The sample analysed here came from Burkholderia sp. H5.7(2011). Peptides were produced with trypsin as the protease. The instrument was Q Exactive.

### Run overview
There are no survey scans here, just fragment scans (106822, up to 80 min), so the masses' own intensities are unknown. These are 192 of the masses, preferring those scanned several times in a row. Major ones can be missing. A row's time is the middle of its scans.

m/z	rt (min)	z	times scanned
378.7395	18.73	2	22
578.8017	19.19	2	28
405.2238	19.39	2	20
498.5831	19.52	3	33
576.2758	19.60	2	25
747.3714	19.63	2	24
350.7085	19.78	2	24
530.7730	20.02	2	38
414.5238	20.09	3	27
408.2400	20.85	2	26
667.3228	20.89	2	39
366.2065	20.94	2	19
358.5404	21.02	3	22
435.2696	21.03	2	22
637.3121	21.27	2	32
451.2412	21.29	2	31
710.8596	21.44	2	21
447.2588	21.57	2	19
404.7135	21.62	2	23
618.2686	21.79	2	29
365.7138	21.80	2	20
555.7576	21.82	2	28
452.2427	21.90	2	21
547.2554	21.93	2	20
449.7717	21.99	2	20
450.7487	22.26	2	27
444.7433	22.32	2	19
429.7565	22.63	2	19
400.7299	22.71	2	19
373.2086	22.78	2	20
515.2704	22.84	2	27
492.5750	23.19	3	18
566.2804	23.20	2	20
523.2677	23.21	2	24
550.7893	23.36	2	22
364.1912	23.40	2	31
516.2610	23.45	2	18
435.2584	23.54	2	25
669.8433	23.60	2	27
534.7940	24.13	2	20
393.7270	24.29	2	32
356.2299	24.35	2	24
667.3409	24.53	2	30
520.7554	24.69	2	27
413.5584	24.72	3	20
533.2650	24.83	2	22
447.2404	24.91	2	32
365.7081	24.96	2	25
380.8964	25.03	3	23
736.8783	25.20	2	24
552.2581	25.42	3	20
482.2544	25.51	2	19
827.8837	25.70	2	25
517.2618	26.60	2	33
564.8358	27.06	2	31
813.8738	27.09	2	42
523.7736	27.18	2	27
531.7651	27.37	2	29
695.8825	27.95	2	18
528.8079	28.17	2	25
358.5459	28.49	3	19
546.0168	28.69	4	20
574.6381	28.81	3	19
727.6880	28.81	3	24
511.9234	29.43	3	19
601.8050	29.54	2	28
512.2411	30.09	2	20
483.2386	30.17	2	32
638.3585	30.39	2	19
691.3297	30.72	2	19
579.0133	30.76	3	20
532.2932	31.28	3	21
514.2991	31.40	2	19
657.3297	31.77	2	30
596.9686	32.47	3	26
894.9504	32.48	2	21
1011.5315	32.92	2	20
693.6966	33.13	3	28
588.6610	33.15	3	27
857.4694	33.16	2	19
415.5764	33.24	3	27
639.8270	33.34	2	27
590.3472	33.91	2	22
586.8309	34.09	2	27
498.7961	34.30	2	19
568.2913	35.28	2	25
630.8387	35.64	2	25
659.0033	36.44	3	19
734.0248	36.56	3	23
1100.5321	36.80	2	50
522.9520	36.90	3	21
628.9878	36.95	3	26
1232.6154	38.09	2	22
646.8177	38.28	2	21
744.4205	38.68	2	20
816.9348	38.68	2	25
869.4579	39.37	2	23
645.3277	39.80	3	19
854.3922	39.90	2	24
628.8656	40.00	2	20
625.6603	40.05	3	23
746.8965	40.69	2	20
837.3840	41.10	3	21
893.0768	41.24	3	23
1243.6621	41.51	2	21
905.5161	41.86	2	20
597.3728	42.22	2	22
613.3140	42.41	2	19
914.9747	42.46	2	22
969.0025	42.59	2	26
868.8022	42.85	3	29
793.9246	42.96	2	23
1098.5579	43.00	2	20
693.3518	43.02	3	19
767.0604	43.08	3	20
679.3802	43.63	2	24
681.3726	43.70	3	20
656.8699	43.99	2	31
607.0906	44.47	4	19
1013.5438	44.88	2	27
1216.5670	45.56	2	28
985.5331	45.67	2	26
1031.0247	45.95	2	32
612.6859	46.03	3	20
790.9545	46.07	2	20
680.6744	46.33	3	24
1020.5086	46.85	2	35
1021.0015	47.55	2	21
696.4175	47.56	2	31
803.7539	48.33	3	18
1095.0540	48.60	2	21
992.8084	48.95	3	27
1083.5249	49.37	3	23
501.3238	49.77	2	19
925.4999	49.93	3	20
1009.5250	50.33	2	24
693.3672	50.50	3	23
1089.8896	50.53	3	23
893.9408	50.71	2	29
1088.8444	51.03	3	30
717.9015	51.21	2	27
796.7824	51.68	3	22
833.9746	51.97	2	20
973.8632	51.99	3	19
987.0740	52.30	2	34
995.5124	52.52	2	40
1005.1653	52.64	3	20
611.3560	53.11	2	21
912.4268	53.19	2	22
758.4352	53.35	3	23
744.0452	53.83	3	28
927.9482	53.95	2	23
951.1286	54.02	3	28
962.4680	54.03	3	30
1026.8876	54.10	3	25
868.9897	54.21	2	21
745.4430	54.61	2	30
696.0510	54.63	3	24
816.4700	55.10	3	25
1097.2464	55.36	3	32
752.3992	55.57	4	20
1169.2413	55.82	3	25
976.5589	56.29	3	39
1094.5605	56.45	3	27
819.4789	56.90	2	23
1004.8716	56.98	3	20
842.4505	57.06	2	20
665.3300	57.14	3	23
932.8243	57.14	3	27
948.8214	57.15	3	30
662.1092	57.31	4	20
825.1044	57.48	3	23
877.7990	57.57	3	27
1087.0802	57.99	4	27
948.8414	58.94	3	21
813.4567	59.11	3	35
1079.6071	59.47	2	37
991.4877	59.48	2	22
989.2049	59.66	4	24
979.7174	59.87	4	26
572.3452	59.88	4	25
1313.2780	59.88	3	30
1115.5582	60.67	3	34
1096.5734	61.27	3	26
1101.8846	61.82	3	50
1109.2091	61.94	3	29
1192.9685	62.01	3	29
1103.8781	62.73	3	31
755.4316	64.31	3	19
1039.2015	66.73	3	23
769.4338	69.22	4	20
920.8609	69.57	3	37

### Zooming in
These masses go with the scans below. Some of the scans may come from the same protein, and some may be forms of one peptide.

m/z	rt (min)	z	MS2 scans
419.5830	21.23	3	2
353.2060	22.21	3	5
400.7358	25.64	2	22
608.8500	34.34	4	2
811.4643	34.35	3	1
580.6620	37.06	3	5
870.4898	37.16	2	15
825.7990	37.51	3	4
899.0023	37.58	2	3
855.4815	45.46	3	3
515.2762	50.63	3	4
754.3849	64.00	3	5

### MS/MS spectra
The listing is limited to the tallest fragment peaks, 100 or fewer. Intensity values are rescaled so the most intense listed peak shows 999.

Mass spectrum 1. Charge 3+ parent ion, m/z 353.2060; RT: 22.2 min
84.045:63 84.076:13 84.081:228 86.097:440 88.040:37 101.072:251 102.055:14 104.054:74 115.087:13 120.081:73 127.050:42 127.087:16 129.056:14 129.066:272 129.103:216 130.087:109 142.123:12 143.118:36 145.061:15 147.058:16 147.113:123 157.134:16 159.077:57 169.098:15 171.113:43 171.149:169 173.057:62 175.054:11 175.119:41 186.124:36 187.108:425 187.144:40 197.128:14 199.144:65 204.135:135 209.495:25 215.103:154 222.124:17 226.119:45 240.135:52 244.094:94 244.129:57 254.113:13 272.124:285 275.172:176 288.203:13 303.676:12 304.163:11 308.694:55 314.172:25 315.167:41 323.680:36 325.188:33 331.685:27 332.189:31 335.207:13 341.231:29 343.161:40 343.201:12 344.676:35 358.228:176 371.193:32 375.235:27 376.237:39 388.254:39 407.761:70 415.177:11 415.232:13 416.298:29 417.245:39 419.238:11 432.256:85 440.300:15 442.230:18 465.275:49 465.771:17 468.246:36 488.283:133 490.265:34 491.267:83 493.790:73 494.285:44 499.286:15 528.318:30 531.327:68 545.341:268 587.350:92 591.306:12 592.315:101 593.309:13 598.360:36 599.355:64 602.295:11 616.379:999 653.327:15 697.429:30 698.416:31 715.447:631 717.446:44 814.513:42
What each peak is:
ion	m/z
imm E-H2O	84.045
imm K-NH3	84.081
imm L/I	86.097
imm D	88.040
a(2)	101.072
imm E	102.055
b(2)	129.066
y(1)-H2O	129.103
y(1)-NH3	130.087
internal VA-CO	143.118
internal GD-CO	145.061
y(1)	147.113
internal VA	171.113
internal VV-CO	171.149
internal GD	173.057
internal DV-CO	187.108
internal VV	199.144
internal DV	215.103
b(3)	244.094
internal GDV	272.124
y(5)++	308.694
internal DVV	314.172
a(4)	315.167
internal AIR	341.231
b(4)	343.161
y(6)++	358.228
internal GDVV	371.193
y(7)++	407.761
y(3)-NH3	415.232
y(3)	432.256
internal VAIR	440.300
b(5)	442.230
y(8)++	465.275
y(9)++	493.790
y(4)-NH3	528.318
y(4)	545.341
y(5)-NH3	599.355
y(5)	616.379
y(6)-NH3	698.416
y(6)	715.447
y(7)	814.513
Peptide matches: {"AGDVVAIREK": "99%"}

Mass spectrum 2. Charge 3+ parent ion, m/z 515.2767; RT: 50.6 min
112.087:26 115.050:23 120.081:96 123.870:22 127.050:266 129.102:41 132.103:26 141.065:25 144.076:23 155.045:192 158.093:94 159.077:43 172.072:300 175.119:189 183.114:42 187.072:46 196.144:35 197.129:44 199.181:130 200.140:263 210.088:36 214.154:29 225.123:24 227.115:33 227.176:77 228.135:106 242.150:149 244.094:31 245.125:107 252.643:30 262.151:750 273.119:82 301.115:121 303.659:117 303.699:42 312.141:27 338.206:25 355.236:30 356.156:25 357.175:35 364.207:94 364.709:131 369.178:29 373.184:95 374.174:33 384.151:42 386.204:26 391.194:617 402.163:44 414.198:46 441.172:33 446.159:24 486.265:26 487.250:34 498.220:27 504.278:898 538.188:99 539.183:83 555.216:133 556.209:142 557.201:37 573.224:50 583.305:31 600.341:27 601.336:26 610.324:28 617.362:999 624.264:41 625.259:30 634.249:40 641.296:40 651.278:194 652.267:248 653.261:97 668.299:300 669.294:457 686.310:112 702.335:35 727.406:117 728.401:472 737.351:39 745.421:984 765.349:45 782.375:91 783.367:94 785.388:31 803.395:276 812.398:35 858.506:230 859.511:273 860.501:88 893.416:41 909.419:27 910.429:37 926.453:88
What each peak is:
ion	m/z
imm R-NH3	112.087
internal TG-H2O	141.065
a(2)	144.076
b(2)-NH3	155.045
y(1)-NH3	158.093
internal TG	159.077
b(2)	172.072
y(1)	175.119
internal GE	187.072
internal LL-CO	199.181
internal NL-CO	200.140
internal LQ-CO	214.154
internal LL	227.176
internal NL	228.135
internal LQ	242.150
internal EN	244.094
a(3)	245.125
y(4)++	252.643
y(2)	262.151
b(3)	273.119
internal GEN	301.115
internal LLQ	355.236
internal ENL	357.175
y(6)-H2O++	364.207
y(3)-H2O	373.184
y(3)	391.194
internal NTGE	402.163
internal GENL	414.198
b(5)-H2O	441.172
y(4)-H2O	486.265
y(4)-NH3	487.250
y(4)	504.278
b(6)-H2O	555.216
b(6)	573.224
y(5)-NH3	600.341
y(5)	617.362
b(7)-H2O	668.299
b(7)	686.310
y(6)-H2O	727.406
y(6)-NH3	728.401
y(6)	745.421
b(8)-NH3	782.375
y(7)	858.506
b(9)-NH3	910.429
Peptide matches: {"GNTGENLLQLLESR": "98%"}

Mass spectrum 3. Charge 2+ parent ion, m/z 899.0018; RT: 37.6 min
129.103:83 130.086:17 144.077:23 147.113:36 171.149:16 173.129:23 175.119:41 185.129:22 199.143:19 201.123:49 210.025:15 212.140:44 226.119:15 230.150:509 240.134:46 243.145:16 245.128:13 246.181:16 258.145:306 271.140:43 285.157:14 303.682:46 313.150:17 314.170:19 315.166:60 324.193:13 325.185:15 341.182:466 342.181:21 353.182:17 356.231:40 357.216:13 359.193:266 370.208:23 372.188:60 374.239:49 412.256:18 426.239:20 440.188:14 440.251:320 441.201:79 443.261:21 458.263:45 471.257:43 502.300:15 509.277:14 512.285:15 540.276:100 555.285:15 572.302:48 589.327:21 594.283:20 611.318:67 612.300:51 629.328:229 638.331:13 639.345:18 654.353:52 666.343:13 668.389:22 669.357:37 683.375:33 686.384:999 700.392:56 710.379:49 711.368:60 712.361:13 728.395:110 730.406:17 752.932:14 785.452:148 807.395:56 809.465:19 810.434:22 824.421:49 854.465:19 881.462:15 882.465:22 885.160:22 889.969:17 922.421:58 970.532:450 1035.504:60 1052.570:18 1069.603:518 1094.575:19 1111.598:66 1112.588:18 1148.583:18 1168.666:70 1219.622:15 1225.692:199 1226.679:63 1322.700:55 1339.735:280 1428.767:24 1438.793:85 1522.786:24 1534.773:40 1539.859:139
What each peak is:
ion	m/z
y(1)-H2O	129.103
y(1)-NH3	130.086
y(1)	147.113
internal VV-CO	171.149
internal TV-CO	173.129
internal VV	199.143
internal TV	201.123
a(2)	230.150
b(2)-H2O	240.134
y(2)	246.181
b(2)	258.145
internal VNG	271.140
internal VAN	285.157
internal PSQ	313.150
internal TVN	315.166
b(3)-H2O	341.182
y(3)-H2O	356.231
y(3)-NH3	357.216
b(3)	359.193
internal VNGV	370.208
internal TVNG	372.188
y(3)	374.239
b(4)-H2O	440.251
b(4)	458.263
y(4)	502.300
internal PSQQV	540.276
b(5)	572.302
y(5)	589.327
b(6)-H2O	611.318
b(6)-NH3	612.300
b(6)	629.328
y(6)-NH3	669.357
y(6)	686.384
b(7)-H2O	710.379
b(7)-NH3	711.368
b(7)	728.395
y(7)	785.452
b(8)-NH3	810.434
y(8)-NH3	882.465
y(9)	970.532
y(10)-NH3	1052.570
y(10)	1069.603
b(11)-NH3	1094.575
y(11)	1168.666
y(12)	1225.692
y(13)-NH3	1322.700
y(13)	1339.735
y(14)	1438.793
y(15)	1539.859
Peptide matches: {"(+57.02)-SITVNGVVANVPSQQVK": "35%", "anything else": "65%"}

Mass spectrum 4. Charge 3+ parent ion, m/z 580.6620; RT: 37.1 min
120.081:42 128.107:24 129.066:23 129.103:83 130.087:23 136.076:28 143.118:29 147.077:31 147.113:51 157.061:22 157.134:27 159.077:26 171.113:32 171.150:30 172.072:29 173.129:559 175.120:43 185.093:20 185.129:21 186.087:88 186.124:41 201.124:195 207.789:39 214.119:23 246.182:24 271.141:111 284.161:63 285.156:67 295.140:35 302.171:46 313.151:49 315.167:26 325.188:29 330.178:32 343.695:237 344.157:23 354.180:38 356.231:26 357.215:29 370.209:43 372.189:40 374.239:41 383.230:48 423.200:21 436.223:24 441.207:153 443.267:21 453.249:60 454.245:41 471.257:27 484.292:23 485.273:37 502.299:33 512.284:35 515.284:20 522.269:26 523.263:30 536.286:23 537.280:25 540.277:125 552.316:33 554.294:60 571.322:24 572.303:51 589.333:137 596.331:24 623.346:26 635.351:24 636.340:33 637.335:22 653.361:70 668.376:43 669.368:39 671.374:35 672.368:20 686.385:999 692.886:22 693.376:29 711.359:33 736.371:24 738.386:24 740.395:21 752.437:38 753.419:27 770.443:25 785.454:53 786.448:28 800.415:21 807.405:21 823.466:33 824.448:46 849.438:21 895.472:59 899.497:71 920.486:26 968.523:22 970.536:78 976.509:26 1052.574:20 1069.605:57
What each peak is:
ion	m/z
y(1)-H2O	129.103
y(1)-NH3	130.087
internal VA-CO	143.118
y(1)	147.113
internal VA	171.113
internal NG	172.072
a(2)	173.129
internal PS	185.093
internal AN	186.087
internal VN-CO	186.124
b(2)	201.124
internal VN	214.119
y(2)	246.182
internal VNG	271.141
b(3)-H2O	284.161
internal VAN	285.156
internal PSQ-H2O	295.140
b(3)	302.171
internal PSQ	313.151
internal TVN	315.167
y(6)++	343.695
internal SQQ	344.157
y(3)-H2O	356.231
y(3)-NH3	357.215
internal VNGV	370.209
internal TVNG	372.189
y(3)	374.239
b(4)-H2O	383.230
internal PSQQ	441.207
y(4)-H2O	484.292
y(4)-NH3	485.273
y(4)	502.299
b(5)	515.284
internal PSQQV	540.277
b(6)-H2O	554.294
y(5)-H2O	571.322
b(6)	572.303
y(5)	589.333
b(7)-H2O	653.361
y(6)-H2O	668.376
b(7)	671.374
y(6)	686.385
b(8)-H2O	752.437
b(8)-NH3	753.419
b(8)	770.443
y(7)	785.454
b(9)-H2O	823.466
b(9)-NH3	824.448
y(8)	899.497
y(9)	970.536
y(10)-NH3	1052.574
y(10)	1069.605
Peptide matches: {"SITVNGVVANVPSQQVK": "99%"}

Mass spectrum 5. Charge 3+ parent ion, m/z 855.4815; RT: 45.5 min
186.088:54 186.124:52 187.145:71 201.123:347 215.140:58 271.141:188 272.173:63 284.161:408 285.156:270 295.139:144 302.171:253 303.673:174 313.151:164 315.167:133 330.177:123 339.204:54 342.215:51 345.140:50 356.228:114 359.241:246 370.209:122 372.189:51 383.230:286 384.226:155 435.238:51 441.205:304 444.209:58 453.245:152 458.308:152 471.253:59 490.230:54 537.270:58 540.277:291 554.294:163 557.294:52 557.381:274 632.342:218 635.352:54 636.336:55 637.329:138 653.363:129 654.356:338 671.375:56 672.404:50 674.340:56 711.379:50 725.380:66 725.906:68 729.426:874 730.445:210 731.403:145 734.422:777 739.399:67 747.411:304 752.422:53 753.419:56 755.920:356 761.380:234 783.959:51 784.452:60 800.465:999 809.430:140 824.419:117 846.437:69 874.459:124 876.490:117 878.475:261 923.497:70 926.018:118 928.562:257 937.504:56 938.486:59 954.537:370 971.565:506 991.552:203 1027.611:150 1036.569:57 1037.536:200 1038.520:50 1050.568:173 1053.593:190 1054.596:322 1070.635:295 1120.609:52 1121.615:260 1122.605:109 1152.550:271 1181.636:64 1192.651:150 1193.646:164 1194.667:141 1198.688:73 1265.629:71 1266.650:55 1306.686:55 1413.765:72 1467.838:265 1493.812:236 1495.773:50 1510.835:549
Relative to scan 4, the neutral mass is about 824.46 Da heavier. Shared peaks include scan 4's b(2), b(3) and b(7). Shifted by that mass, divided by the ion's charge: scan 4's y(1) to 971.565 (y(9) here), y(2) to 1070.635 (y(10) here), y(3) to 1198.688 (y(11) here), y(6) to 1510.835 (y(14) here), y(6)++ to 755.920 (y(14)++ here).
What each peak is:
ion	m/z
internal AN	186.088
internal IT-CO	187.145
b(2)	201.123
internal IT	215.140
internal VNG	271.141
b(3)-H2O	284.161
internal VAN	285.156
internal PSQ-H2O	295.139
b(3)	302.171
internal PSQ	313.151
internal TVN	315.167
y(3)-NH3	342.215
y(3)	359.241
internal VNGV	370.209
internal TVNG	372.189
b(4)-H2O	383.230
internal VVAN	384.226
y(4)	458.308
internal PSQQV	540.277
b(6)-H2O	554.294
y(5)	557.381
b(7)-H2O	653.363
b(7)	671.375
y(6)	672.404
internal PSQQVK(+43.01)	711.379
y(7)	729.426
y(14)-NH3++	747.411
b(8)-NH3	753.419
y(14)++	755.920
y(8)	800.465
b(10)-H2O	937.504
b(10)-NH3	938.486
y(9)-NH3	954.537
y(9)	971.565
b(11)-H2O	1036.569
b(11)	1054.596
y(10)	1070.635
y(11)	1198.688
y(14)-NH3	1493.812
y(14)	1510.835
Peptide matches: {"SITVNGVVANVPSQQVK(+43.01)AGDVVAIR": "90%"}

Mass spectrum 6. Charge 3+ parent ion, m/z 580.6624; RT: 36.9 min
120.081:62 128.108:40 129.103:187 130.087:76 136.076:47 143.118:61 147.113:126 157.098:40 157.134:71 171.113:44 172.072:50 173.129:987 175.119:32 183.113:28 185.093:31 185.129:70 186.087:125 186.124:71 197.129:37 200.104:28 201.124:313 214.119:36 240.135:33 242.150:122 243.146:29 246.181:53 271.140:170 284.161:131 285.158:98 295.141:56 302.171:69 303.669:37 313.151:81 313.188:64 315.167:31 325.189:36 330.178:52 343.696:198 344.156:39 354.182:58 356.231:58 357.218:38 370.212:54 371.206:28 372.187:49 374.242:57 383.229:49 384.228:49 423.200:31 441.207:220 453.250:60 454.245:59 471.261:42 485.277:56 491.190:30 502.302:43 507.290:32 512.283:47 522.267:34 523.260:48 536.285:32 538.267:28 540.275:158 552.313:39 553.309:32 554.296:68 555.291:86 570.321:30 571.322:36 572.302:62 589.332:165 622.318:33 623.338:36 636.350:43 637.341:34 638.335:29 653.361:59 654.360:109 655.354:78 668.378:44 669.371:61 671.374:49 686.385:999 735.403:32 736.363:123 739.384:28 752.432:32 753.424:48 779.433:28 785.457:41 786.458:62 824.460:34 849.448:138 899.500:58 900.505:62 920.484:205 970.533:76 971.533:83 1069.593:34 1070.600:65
The same precursor as scan 4 and at about the same time. Shared peaks include scan 4's y(4), y(5), y(6), y(6)++, y(7), y(8), y(9) and y(10).
What each peak is:
ion	m/z
y(1)-H2O	129.103
y(1)-NH3	130.087
internal VA-CO	143.118
y(1)	147.113
internal GV	157.098
internal VA	171.113
internal NG	172.072
a(2)	173.129
b(2)-H2O	183.113
internal PS	185.093
internal AN	186.087
internal VN-CO	186.124
internal VP	197.129
b(2)	201.124
internal VN	214.119
y(2)	246.181
internal VNG	271.140
b(3)-H2O	284.161
internal VAN	285.158
internal PSQ-H2O	295.141
b(3)	302.171
internal PSQ	313.151
internal TVN	315.167
y(6)++	343.696
internal SQQ	344.156
y(3)-H2O	356.231
y(3)-NH3	357.218
internal VNGV	370.212
internal TVNG	372.187
y(3)	374.242
b(4)-H2O	383.229
y(7)-H2O++	384.228
internal PSQQ	441.207
y(4)-NH3	485.277
y(4)	502.302
internal PSQQV	540.275
b(6)-H2O	554.296
y(5)-H2O	571.322
b(6)	572.302
y(5)	589.332
b(7)-H2O	653.361
y(6)-H2O	668.378
b(7)	671.374
y(6)	686.385
b(8)-H2O	752.432
b(8)-NH3	753.424
y(7)	785.457
b(9)-NH3	824.460
y(8)	899.500
y(8) iso1	900.505
y(9)	970.533
y(9) iso1	971.533
y(10)	1069.593
Peptide matches: {"SITVNGVVANVPSQQVK": "99%"}

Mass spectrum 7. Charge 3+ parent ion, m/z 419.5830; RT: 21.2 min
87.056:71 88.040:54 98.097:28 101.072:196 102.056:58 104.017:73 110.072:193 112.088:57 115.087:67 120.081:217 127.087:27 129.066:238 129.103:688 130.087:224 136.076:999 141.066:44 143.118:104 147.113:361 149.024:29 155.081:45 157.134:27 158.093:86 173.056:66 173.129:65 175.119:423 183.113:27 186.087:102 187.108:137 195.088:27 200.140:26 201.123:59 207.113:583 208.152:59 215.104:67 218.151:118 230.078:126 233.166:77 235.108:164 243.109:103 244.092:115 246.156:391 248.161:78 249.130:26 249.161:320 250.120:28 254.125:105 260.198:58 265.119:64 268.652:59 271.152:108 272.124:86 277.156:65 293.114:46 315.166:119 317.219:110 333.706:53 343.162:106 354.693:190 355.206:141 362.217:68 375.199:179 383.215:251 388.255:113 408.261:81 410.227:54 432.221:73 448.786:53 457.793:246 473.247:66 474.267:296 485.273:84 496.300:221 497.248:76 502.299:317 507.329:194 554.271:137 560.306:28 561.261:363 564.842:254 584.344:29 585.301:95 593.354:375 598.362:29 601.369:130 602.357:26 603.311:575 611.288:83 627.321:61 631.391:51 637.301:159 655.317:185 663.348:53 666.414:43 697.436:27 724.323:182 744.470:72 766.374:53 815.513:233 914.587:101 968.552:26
Relative to scan 1, the neutral mass is about 199.13 Da heavier. Recurring here: that scan's b(2), b(3), b(4) and y(1). Shifted by that mass, divided by the ion's charge: scan 1's y(3) to 631.391 (y(5) here), y(4) to 744.470 (y(6) here), y(5) to 815.513 (y(7) here), y(5)++ to 408.261 (y(7)++ here), y(6) to 914.587 (y(8) here).
What each peak is:
ion	m/z
imm D	88.040
a(2)	101.072
imm E	102.056
imm R-NH3	112.088
b(2)	129.066
y(1)-H2O	129.103
y(1)-NH3	130.087
y(1)	147.113
y(2)-H2O	200.140
y(2)-NH3	201.123
y(2)	218.151
b(3)	244.092
internal GDV	272.124
a(4)	315.166
b(4)	343.162
b(8)-NH3++	383.215
y(7)++	408.261
y(8)-H2O++	448.786
y(8)++	457.793
y(9)++	507.329
y(10)++	564.842
y(11)-H2O++	584.344
y(11)++	593.354
y(5)	631.391
y(6)	744.470
y(7)	815.513
y(8)	914.587
Peptide matches: {"AGDVVAIREKAK": "99%"}

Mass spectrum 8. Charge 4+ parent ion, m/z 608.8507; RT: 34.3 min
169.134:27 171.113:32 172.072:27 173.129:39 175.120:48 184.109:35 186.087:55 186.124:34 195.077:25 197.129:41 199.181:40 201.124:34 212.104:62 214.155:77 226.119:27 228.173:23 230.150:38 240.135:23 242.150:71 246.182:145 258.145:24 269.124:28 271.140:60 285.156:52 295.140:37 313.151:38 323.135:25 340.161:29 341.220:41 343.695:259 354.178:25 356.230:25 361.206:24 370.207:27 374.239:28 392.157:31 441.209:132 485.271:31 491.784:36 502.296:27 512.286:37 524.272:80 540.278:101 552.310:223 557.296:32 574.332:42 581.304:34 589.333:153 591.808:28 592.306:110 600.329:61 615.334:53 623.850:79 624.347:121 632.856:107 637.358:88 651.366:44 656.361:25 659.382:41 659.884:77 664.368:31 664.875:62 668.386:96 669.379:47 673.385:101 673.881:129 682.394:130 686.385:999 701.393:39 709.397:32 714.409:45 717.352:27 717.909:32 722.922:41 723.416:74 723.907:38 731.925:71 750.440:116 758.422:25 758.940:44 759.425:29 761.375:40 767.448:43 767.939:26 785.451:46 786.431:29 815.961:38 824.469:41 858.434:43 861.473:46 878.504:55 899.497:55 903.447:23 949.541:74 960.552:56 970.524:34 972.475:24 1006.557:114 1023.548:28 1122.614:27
Compared with scan 6, this peptide measures about 692.41 Da heavier. The peaks in common include that scan's y(3), y(4), y(5), y(6), y(6)++, y(7), y(8) and y(9).
What each peak is:
ion	m/z
internal VP-CO	169.134
internal VA	171.113
internal NG	172.072
internal SI-CO	173.129
internal AN	186.087
internal VP	197.129
internal SI	201.124
a(2)	214.155
y(2)-H2O	228.173
b(2)	242.150
y(2)	246.182
internal VNG	271.140
internal VAN	285.156
internal PSQ-H2O	295.140
internal PSQ	313.151
b(3)	341.220
y(6)++	343.695
y(3)-H2O	356.230
internal VNGV	370.207
y(3)	374.239
internal PSQQ	441.209
y(4)-NH3	485.271
y(4)	502.296
internal PSQQV	540.278
y(5)	589.333
b(12)-H2O++	623.850
b(12)-NH3++	624.347
b(12)++	632.856
y(6)-H2O	668.386
b(13)-H2O++	673.385
b(13)-NH3++	673.881
b(13)++	682.394
y(6)	686.385
b(14)-H2O++	722.922
b(14)-NH3++	723.416
b(14)++	731.925
b(15)-NH3++	758.940
b(15)++	767.448
y(7)	785.451
b(16)-NH3++	815.961
b(16)++	824.469
y(17)-H2O++	861.473
y(8)	899.497
y(9)	970.524
Peptide matches: {"QLVSHKSITVNGVVANVPSQQVK": "99%"}

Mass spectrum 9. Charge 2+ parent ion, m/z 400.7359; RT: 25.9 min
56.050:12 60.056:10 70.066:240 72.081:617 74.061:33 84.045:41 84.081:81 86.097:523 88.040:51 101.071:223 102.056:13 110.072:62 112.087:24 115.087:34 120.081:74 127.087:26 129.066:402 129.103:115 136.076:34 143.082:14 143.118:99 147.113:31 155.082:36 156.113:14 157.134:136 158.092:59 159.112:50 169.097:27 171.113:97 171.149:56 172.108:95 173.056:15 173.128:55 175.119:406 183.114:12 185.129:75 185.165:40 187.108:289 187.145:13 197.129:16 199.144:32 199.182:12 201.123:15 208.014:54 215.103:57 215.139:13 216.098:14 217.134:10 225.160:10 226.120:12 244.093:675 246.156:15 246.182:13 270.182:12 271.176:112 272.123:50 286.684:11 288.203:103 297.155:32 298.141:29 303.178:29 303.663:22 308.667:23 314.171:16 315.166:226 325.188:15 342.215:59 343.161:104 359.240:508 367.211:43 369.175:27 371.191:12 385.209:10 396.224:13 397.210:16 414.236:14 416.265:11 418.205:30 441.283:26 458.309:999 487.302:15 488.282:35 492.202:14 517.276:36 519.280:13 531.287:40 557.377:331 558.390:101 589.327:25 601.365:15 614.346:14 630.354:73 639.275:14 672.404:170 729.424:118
Against scan 1, the neutral mass is about 257.14 Da lighter. Recurring here: scan 1's b(2), b(3) and b(4). Shifted by that mass: that scan's y(3) to 175.119 (y(1) here), y(4) to 288.203 (y(2) here), y(5) to 359.240 (y(3) here), y(6) to 458.309 (y(4) here), y(7) to 557.377 (y(5) here).
What each peak is:
ion	m/z
imm V	72.081
imm L/I	86.097
imm D	88.040
a(2)	101.071
imm R-NH3	112.087
b(2)	129.066
internal VA-CO	143.118
internal AI-CO	157.134
y(1)-NH3	158.092
internal VA	171.113
internal VV-CO	171.149
internal GD	173.056
y(1)	175.119
internal AI	185.129
internal DV-CO	187.108
internal VV	199.144
internal DV	215.103
a(3)	216.098
b(3)	244.093
internal VVA	270.182
y(2)-NH3	271.176
internal GDV	272.123
y(2)	288.203
internal DVV	314.171
a(4)	315.166
y(3)-NH3	342.215
b(4)	343.161
y(3)	359.240
internal GDVV	371.191
internal DVVA	385.209
y(4)-NH3	441.283
y(4)	458.309
y(5)	557.377
y(6)	672.404
y(7)	729.424
Peptide matches: {"AGDVVAIR": "99%"}

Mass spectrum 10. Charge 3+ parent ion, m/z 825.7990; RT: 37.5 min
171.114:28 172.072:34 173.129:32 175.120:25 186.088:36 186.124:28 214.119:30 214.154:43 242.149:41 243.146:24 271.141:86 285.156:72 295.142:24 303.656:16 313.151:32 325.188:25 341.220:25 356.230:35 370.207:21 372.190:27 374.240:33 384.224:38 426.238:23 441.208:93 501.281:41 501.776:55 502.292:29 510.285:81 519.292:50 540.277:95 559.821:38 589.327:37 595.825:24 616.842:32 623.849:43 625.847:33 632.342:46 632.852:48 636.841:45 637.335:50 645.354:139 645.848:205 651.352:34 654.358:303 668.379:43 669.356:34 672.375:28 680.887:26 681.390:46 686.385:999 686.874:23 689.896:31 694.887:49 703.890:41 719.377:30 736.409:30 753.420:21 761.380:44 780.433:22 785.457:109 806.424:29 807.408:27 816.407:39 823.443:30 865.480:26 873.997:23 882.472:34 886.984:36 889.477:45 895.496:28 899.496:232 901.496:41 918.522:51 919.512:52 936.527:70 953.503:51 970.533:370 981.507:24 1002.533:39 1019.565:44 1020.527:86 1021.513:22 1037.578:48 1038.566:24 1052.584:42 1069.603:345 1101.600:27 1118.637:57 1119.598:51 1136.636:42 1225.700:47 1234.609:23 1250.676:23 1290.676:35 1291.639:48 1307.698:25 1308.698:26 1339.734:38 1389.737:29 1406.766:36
Against scan 8, this peptide measures about 43.00 Da heavier. The peaks in common include that scan's b(3), y(3), y(4), y(5), y(6), y(7), y(8) and y(9). Shifted by that mass, divided by the ion's charge: scan 8's b(12)++ to 654.358, b(13)++ to 703.890, b(14)++ to 753.420.
What each peak is:
ion	m/z
internal VA	171.114
internal NG	172.072
internal AN	186.088
internal VN-CO	186.124
internal VN	214.119
a(2)	214.154
b(2)	242.149
internal VNG	271.141
internal VAN	285.156
internal PSQ-H2O	295.142
internal PSQ	313.151
b(3)	341.220
y(3)-H2O	356.230
internal VNGV	370.207
internal TVNG	372.190
y(3)	374.240
y(7)-H2O++	384.224
internal PSQQ	441.208
y(4)	502.292
b(9)-H2O++	510.285
b(9)++	519.292
internal PSQQV	540.277
b(10)-H2O++	559.821
y(5)	589.327
b(11)-H2O++	616.842
b(11)++	625.847
b(12)-H2O++	645.354
b(12)-NH3++	645.848
b(12)++	654.358
y(6)-H2O	668.379
y(6)-NH3	669.356
y(6)	686.385
b(13)-H2O++	694.887
b(13)++	703.890
b(6)-NH3	719.377
b(6)	736.409
b(14)++	753.420
b(15)-NH3++	780.433
y(7)	785.457
b(7)-NH3	806.424
b(7)	823.443
y(8)-NH3	882.472
b(17)-NH3++	886.984
b(17)++	895.496
y(8)	899.496
b(8)-H2O	918.522
b(8)-NH3	919.512
b(8)	936.527
y(9)-NH3	953.503
y(9)	970.533
b(9)-H2O	1019.565
b(9)	1037.578
y(10)-NH3	1052.584
y(10)	1069.603
b(10)-H2O	1118.637
b(10)-NH3	1119.598
b(10)	1136.636
y(12)	1225.700
b(11)	1250.676
b(12)-NH3	1290.676
b(12)	1307.698
b(12) iso1	1308.698
y(13)	1339.734
b(13)-NH3	1389.737
b(13)	1406.766
Peptide matches: {"QLVSHK(+43.01)SITVNGVVANVPSQQVK": "60%", "(+43.01)-QLVSHKSITVNGVVANVPSQQVK": "30%"}

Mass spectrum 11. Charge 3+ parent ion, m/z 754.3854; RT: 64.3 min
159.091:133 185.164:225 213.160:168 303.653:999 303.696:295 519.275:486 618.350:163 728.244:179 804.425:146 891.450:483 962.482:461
What each peak is:
ion	m/z
imm W	159.091
a(2)	185.164
b(2)	213.160
y(5)	519.275
y(6)	618.350
y(7)	804.425
y(8)	891.450
y(9)	962.482
Peptide matches: {"IVEALSLAEQGGMASWVSVDAK": "90%"}

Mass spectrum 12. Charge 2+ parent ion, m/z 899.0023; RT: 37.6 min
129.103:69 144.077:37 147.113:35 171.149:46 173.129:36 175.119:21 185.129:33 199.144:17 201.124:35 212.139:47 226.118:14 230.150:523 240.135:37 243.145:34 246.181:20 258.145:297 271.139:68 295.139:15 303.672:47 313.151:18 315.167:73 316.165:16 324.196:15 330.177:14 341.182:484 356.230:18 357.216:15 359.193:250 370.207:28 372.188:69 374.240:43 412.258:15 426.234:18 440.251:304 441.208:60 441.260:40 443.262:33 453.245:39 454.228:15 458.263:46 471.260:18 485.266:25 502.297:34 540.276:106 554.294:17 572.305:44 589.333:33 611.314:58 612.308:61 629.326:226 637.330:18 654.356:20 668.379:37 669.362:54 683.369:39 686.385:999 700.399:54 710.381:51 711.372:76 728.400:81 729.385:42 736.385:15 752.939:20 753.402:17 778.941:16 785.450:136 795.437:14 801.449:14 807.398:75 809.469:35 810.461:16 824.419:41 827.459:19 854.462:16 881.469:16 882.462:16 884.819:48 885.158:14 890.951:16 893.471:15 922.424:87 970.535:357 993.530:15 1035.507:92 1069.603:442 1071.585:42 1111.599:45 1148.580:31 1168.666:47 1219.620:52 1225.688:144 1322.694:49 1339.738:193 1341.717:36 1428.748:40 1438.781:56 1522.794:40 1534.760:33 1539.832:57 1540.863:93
Compared with scan 6, this peptide measures about 57.02 Da heavier. Shared peaks include scan 6's y(2), y(3), y(4), y(5), y(6), y(7), y(9) and y(10). Shifted by that mass: that scan's b(2) to 258.145, b(3) to 359.193, b(6) to 629.326, b(7) to 728.400.
What each peak is:
ion	m/z
y(1)-H2O	129.103
y(1)	147.113
internal VV-CO	171.149
internal TV-CO	173.129
internal VV	199.144
internal TV	201.124
a(2)	230.150
b(2)-H2O	240.135
y(2)	246.181
b(2)	258.145
internal VNG	271.139
internal PSQ-H2O	295.139
internal PSQ	313.151
internal TVN	315.167
b(3)-H2O	341.182
y(3)-H2O	356.230
y(3)-NH3	357.216
b(3)	359.193
internal VNGV	370.207
internal TVNG	372.188
y(3)	374.240
b(4)-H2O	440.251
internal PSQQ	441.208
b(4)	458.263
y(4)-NH3	485.266
y(4)	502.297
internal PSQQV	540.276
b(5)-H2O	554.294
b(5)	572.305
y(5)	589.333
b(6)-H2O	611.314
b(6)-NH3	612.308
b(6)	629.326
y(6)-H2O	668.379
y(6)-NH3	669.362
y(6)	686.385
a(7)	700.399
b(7)-H2O	710.381
b(7)-NH3	711.372
b(7)	728.400
y(7)	785.450
b(8)	827.459
b(9)-NH3	881.469
y(8)-NH3	882.462
y(9)	970.535
y(10)	1069.603
b(11)	1111.599
y(11)	1168.666
y(12)	1225.688
y(13)-NH3	1322.694
y(13)	1339.738
y(14)	1438.781
y(15)	1539.832
Peptide matches: {"(+57.02)-SITVNGVVANVPSQQVK": "60%", "anything else": "40%"}

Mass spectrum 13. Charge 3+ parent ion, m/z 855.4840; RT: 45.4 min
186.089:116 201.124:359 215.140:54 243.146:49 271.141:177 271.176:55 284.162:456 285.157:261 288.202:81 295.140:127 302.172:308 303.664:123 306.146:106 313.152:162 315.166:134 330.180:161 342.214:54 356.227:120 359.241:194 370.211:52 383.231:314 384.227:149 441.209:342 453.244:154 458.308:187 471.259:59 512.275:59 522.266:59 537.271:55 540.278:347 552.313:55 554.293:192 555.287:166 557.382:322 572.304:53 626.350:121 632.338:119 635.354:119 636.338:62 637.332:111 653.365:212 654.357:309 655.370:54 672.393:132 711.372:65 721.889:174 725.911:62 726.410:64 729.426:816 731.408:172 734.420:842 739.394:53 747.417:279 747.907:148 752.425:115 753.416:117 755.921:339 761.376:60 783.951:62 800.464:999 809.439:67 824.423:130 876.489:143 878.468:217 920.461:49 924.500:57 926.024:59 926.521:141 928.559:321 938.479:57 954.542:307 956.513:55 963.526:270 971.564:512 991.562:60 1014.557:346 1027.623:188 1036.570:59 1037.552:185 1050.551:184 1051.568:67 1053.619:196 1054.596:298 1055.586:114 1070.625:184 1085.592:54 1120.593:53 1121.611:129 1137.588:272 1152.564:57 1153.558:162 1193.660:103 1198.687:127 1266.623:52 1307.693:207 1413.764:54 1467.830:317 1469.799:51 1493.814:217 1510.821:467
The same precursor as scan 5 and at about the same time. Recurring here: scan 5's y(6), y(7), y(8), y(9), y(10), y(11), y(14) and y(14)++.
What each peak is:
ion	m/z
internal AN	186.089
b(2)	201.124
internal IT	215.140
internal K(+43.01)A	243.146
internal VNG	271.141
y(2)-NH3	271.176
b(3)-H2O	284.162
internal VAN	285.157
y(2)	288.202
internal PSQ-H2O	295.140
b(3)	302.172
internal PSQ	313.152
internal TVN	315.166
y(3)-NH3	342.214
y(3)	359.241
internal VNGV	370.211
b(4)-H2O	383.231
internal VVAN	384.227
internal PSQQ	441.209
y(4)	458.308
internal PSQQV	540.278
b(6)-H2O	554.293
b(6)-NH3	555.287
y(5)	557.382
b(6)	572.304
b(7)-H2O	653.365
b(7)-NH3	654.357
y(6)-NH3	655.370
y(6)	672.393
y(7)	729.426
y(14)-NH3++	747.417
b(8)-H2O	752.425
b(8)-NH3	753.416
y(14)++	755.921
y(8)	800.464
b(10)-NH3	938.479
y(9)-NH3	954.542
y(9)	971.564
b(11)-H2O	1036.570
b(11)-NH3	1037.552
y(10)-NH3	1053.619
b(11)	1054.596
y(10)	1070.625
y(11)	1198.687
y(13)	1413.764
y(14)-NH3	1493.814
y(14)	1510.821
Peptide matches: {"SITVNGVVANVPSQQVK(+43.01)AGDVVAIR": "90%"}

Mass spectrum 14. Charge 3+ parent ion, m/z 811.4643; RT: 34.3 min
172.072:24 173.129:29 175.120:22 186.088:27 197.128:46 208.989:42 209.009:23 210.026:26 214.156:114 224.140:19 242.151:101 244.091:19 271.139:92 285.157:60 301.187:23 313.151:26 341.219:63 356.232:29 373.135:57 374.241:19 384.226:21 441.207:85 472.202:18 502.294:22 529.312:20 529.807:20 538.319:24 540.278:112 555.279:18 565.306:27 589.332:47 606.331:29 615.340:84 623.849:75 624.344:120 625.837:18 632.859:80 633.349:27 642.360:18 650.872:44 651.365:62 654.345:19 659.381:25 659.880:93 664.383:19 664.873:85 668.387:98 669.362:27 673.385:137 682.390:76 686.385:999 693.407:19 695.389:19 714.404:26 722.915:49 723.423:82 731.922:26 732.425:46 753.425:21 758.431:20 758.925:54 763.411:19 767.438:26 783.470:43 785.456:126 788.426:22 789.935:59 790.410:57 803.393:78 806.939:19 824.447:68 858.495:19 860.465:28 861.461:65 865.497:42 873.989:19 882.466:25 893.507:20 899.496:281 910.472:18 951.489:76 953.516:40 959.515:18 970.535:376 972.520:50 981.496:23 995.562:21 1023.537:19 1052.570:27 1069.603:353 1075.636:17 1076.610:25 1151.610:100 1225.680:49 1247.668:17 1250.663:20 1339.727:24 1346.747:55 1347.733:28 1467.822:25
The same neutral mass as scan 8, at another charge and at about the same time. The peaks in common include scan 8's b(15)++, y(3), y(4), y(5), y(6), y(7), y(8) and y(9).
What each peak is:
ion	m/z
internal NG	172.072
internal AN	186.088
internal VP	197.128
a(2)	214.156
b(2)-H2O	224.140
b(2)	242.151
internal VNG	271.139
internal VAN	285.157
internal PSQ	313.151
b(3)	341.219
y(3)-H2O	356.232
y(3)	374.241
y(7)-H2O++	384.226
internal PSQQ	441.207
y(4)	502.294
b(10)-H2O++	538.319
internal PSQQV	540.278
b(5)	565.306
y(5)	589.332
b(12)-H2O++	623.849
b(12)-NH3++	624.344
b(12)++	632.859
y(6)-NH3	669.362
b(13)-H2O++	673.385
b(13)++	682.390
y(6)	686.385
b(6)	693.407
b(14)-H2O++	722.915
b(14)-NH3++	723.423
b(14)++	731.922
b(14)++ iso1	732.425
b(15)-H2O++	758.431
b(15)-NH3++	758.925
b(7)-NH3	763.411
b(15)++	767.438
y(7)	785.456
b(16)++	824.447
b(17)-NH3++	865.497
b(17)++	873.989
y(8)-NH3	882.466
b(8)	893.507
y(8)	899.496
y(9)-NH3	953.516
y(9)	970.535
y(10)-NH3	1052.570
y(10)	1069.603
b(10)-H2O	1075.636
b(10)-NH3	1076.610
y(12)	1225.680
b(12)-NH3	1247.668
y(13)	1339.727
b(13)-NH3	1346.747
Peptide matches: {"QLVSHKSITVNGVVANVPSQQVK": "99%"}

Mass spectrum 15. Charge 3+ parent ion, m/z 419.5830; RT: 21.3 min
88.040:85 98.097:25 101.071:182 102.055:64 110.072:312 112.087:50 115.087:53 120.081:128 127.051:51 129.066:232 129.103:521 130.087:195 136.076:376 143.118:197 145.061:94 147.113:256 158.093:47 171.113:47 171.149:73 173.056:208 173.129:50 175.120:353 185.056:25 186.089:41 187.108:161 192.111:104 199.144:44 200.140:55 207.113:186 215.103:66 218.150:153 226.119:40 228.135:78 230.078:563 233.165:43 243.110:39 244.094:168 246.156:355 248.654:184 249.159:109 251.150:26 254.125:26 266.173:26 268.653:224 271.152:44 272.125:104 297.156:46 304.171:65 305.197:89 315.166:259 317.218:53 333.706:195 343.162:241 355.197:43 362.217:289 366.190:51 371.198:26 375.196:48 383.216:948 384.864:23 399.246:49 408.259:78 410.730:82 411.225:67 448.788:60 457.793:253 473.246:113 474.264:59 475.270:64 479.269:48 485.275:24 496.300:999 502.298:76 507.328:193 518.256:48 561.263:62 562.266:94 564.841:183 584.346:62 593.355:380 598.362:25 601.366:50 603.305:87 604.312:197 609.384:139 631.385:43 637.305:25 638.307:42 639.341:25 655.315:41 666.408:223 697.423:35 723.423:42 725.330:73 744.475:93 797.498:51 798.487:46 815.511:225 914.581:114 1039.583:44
The same precursor as scan 7 and at about the same time. The peaks in common include that scan's y(6), y(7), y(7)++, y(8), y(8)++, y(9)++, y(10)++ and y(11)++.
What each peak is:
ion	m/z
imm D	88.040
a(2)	101.071
imm E	102.055
imm R-NH3	112.087
b(2)	129.066
y(1)-H2O	129.103
y(1)-NH3	130.087
y(1)	147.113
y(2)-H2O	200.140
y(2)	218.150
b(3)	244.094
internal GDV	272.125
a(4)	315.166
b(4)	343.162
b(8)-NH3++	383.216
y(7)++	408.259
y(8)-H2O++	448.788
y(8)++	457.793
y(9)++	507.328
y(10)++	564.841
y(11)-H2O++	584.346
y(11)++	593.355
y(5)	631.385
y(6)	744.475
y(7)-H2O	797.498
y(7)-NH3	798.487
y(7)	815.511
y(8)	914.581
b(10)	1039.583
Peptide matches: {"AGDVVAIREKAK": "99%"}
Likely interfering peptide: DGGLIHAR, 2+, precursor 419.73. Ions: b(2) 173.056, y(1) 175.120, b(3) 230.078, y(2) 246.156, y(4) 496.300, y(5) 609.384, y(6) 666.408, y(7) 723.423

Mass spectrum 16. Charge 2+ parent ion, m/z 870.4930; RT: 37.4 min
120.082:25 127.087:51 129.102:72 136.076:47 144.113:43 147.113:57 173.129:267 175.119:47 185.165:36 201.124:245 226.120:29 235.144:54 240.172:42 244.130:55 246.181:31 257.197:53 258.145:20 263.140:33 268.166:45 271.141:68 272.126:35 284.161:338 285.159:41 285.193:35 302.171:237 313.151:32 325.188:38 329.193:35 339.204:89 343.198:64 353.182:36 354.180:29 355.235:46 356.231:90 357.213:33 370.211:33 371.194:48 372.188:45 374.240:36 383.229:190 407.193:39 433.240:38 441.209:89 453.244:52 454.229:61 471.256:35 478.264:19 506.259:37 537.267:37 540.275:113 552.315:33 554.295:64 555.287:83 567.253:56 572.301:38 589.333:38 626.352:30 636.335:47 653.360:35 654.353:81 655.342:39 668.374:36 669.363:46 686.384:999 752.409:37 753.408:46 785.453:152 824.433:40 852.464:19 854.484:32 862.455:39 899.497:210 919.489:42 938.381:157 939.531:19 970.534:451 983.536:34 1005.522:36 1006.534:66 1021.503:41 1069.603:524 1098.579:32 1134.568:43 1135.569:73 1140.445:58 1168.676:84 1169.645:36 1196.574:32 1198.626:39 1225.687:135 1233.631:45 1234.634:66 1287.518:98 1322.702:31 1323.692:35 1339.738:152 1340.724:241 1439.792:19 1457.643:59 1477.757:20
Same neutral mass as scan 6, at another charge and at about the same time. The peaks in common include that scan's y(2), y(3), y(5), y(6), y(7), y(8), y(9) and y(10).
What each peak is:
ion	m/z
y(1)-H2O	129.102
y(1)	147.113
a(2)	173.129
b(2)	201.124
y(2)	246.181
internal VNG	271.141
b(3)-H2O	284.161
internal VAN	285.159
b(3)	302.171
internal PSQ	313.151
y(3)-H2O	356.231
y(3)-NH3	357.213
internal VNGV	370.211
internal TVNG	372.188
y(3)	374.240
b(4)-H2O	383.229
internal PSQQ	441.209
internal PSQQV	540.275
b(6)-H2O	554.295
b(6)	572.301
y(5)	589.333
b(7)-H2O	653.360
b(7)-NH3	654.353
y(6)-H2O	668.374
y(6)-NH3	669.363
y(6)	686.384
b(8)-NH3	753.408
y(7)	785.453
y(8)	899.497
y(9)	970.534
y(10)	1069.603
y(11)	1168.676
y(12)	1225.687
y(13)-NH3	1322.702
y(13)	1339.738
b(15)-NH3	1477.757
Peptide matches: {"SITVNGVVANVPSQQVK": "99%"}
Likely interfering peptide: VYSGVVESGDTVLNATK, 2+, precursor 869.95. Ions: b(2) 263.140, b(4) 407.193, y(4) 433.240, b(5) 506.259, y(10) 1005.522, y(11) 1134.568, y(12) 1233.631

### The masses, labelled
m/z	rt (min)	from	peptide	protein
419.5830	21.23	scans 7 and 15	AGDVVAIREKAK	rpsD
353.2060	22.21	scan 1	AGDVVAIREK	rpsD
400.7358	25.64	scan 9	AGDVVAIR	rpsD
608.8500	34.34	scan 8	QLVSHKSITVNGVVANVPSQQVK	rpsD
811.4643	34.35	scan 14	QLVSHKSITVNGVVANVPSQQVK	rpsD
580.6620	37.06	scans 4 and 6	SITVNGVVANVPSQQVK	rpsD
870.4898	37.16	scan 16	SITVNGVVANVPSQQVK	rpsD
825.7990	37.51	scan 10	QLVSHK(+43.01)SITVNGVVANVPSQQVK (site uncertain)	rpsD
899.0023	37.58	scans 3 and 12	(+57.02)-SITVNGVVANVPSQQVK (uncertain)	rpsD, if the peptide is right
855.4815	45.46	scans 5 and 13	SITVNGVVANVPSQQVK(+43.01)AGDVVAIR	rpsD
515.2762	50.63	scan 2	GNTGENLLQLLESR	rpsD
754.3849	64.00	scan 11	IVEALSLAEQGGMASWVSVDAK	rpsD

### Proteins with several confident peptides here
- Scans 1, 2, 4, 5, 6, 7, 8, 9, 10, 11, 13, 14, 15 and 16: 8 peptides of Small ribosomal subunit protein uS4 (rpsD, A0AB74D970, Burkholderia ubonensis). These scans cover residues 85-98, 117-151 and 156-177 of its 207 residues. Scans 3 and 12 may belong here too.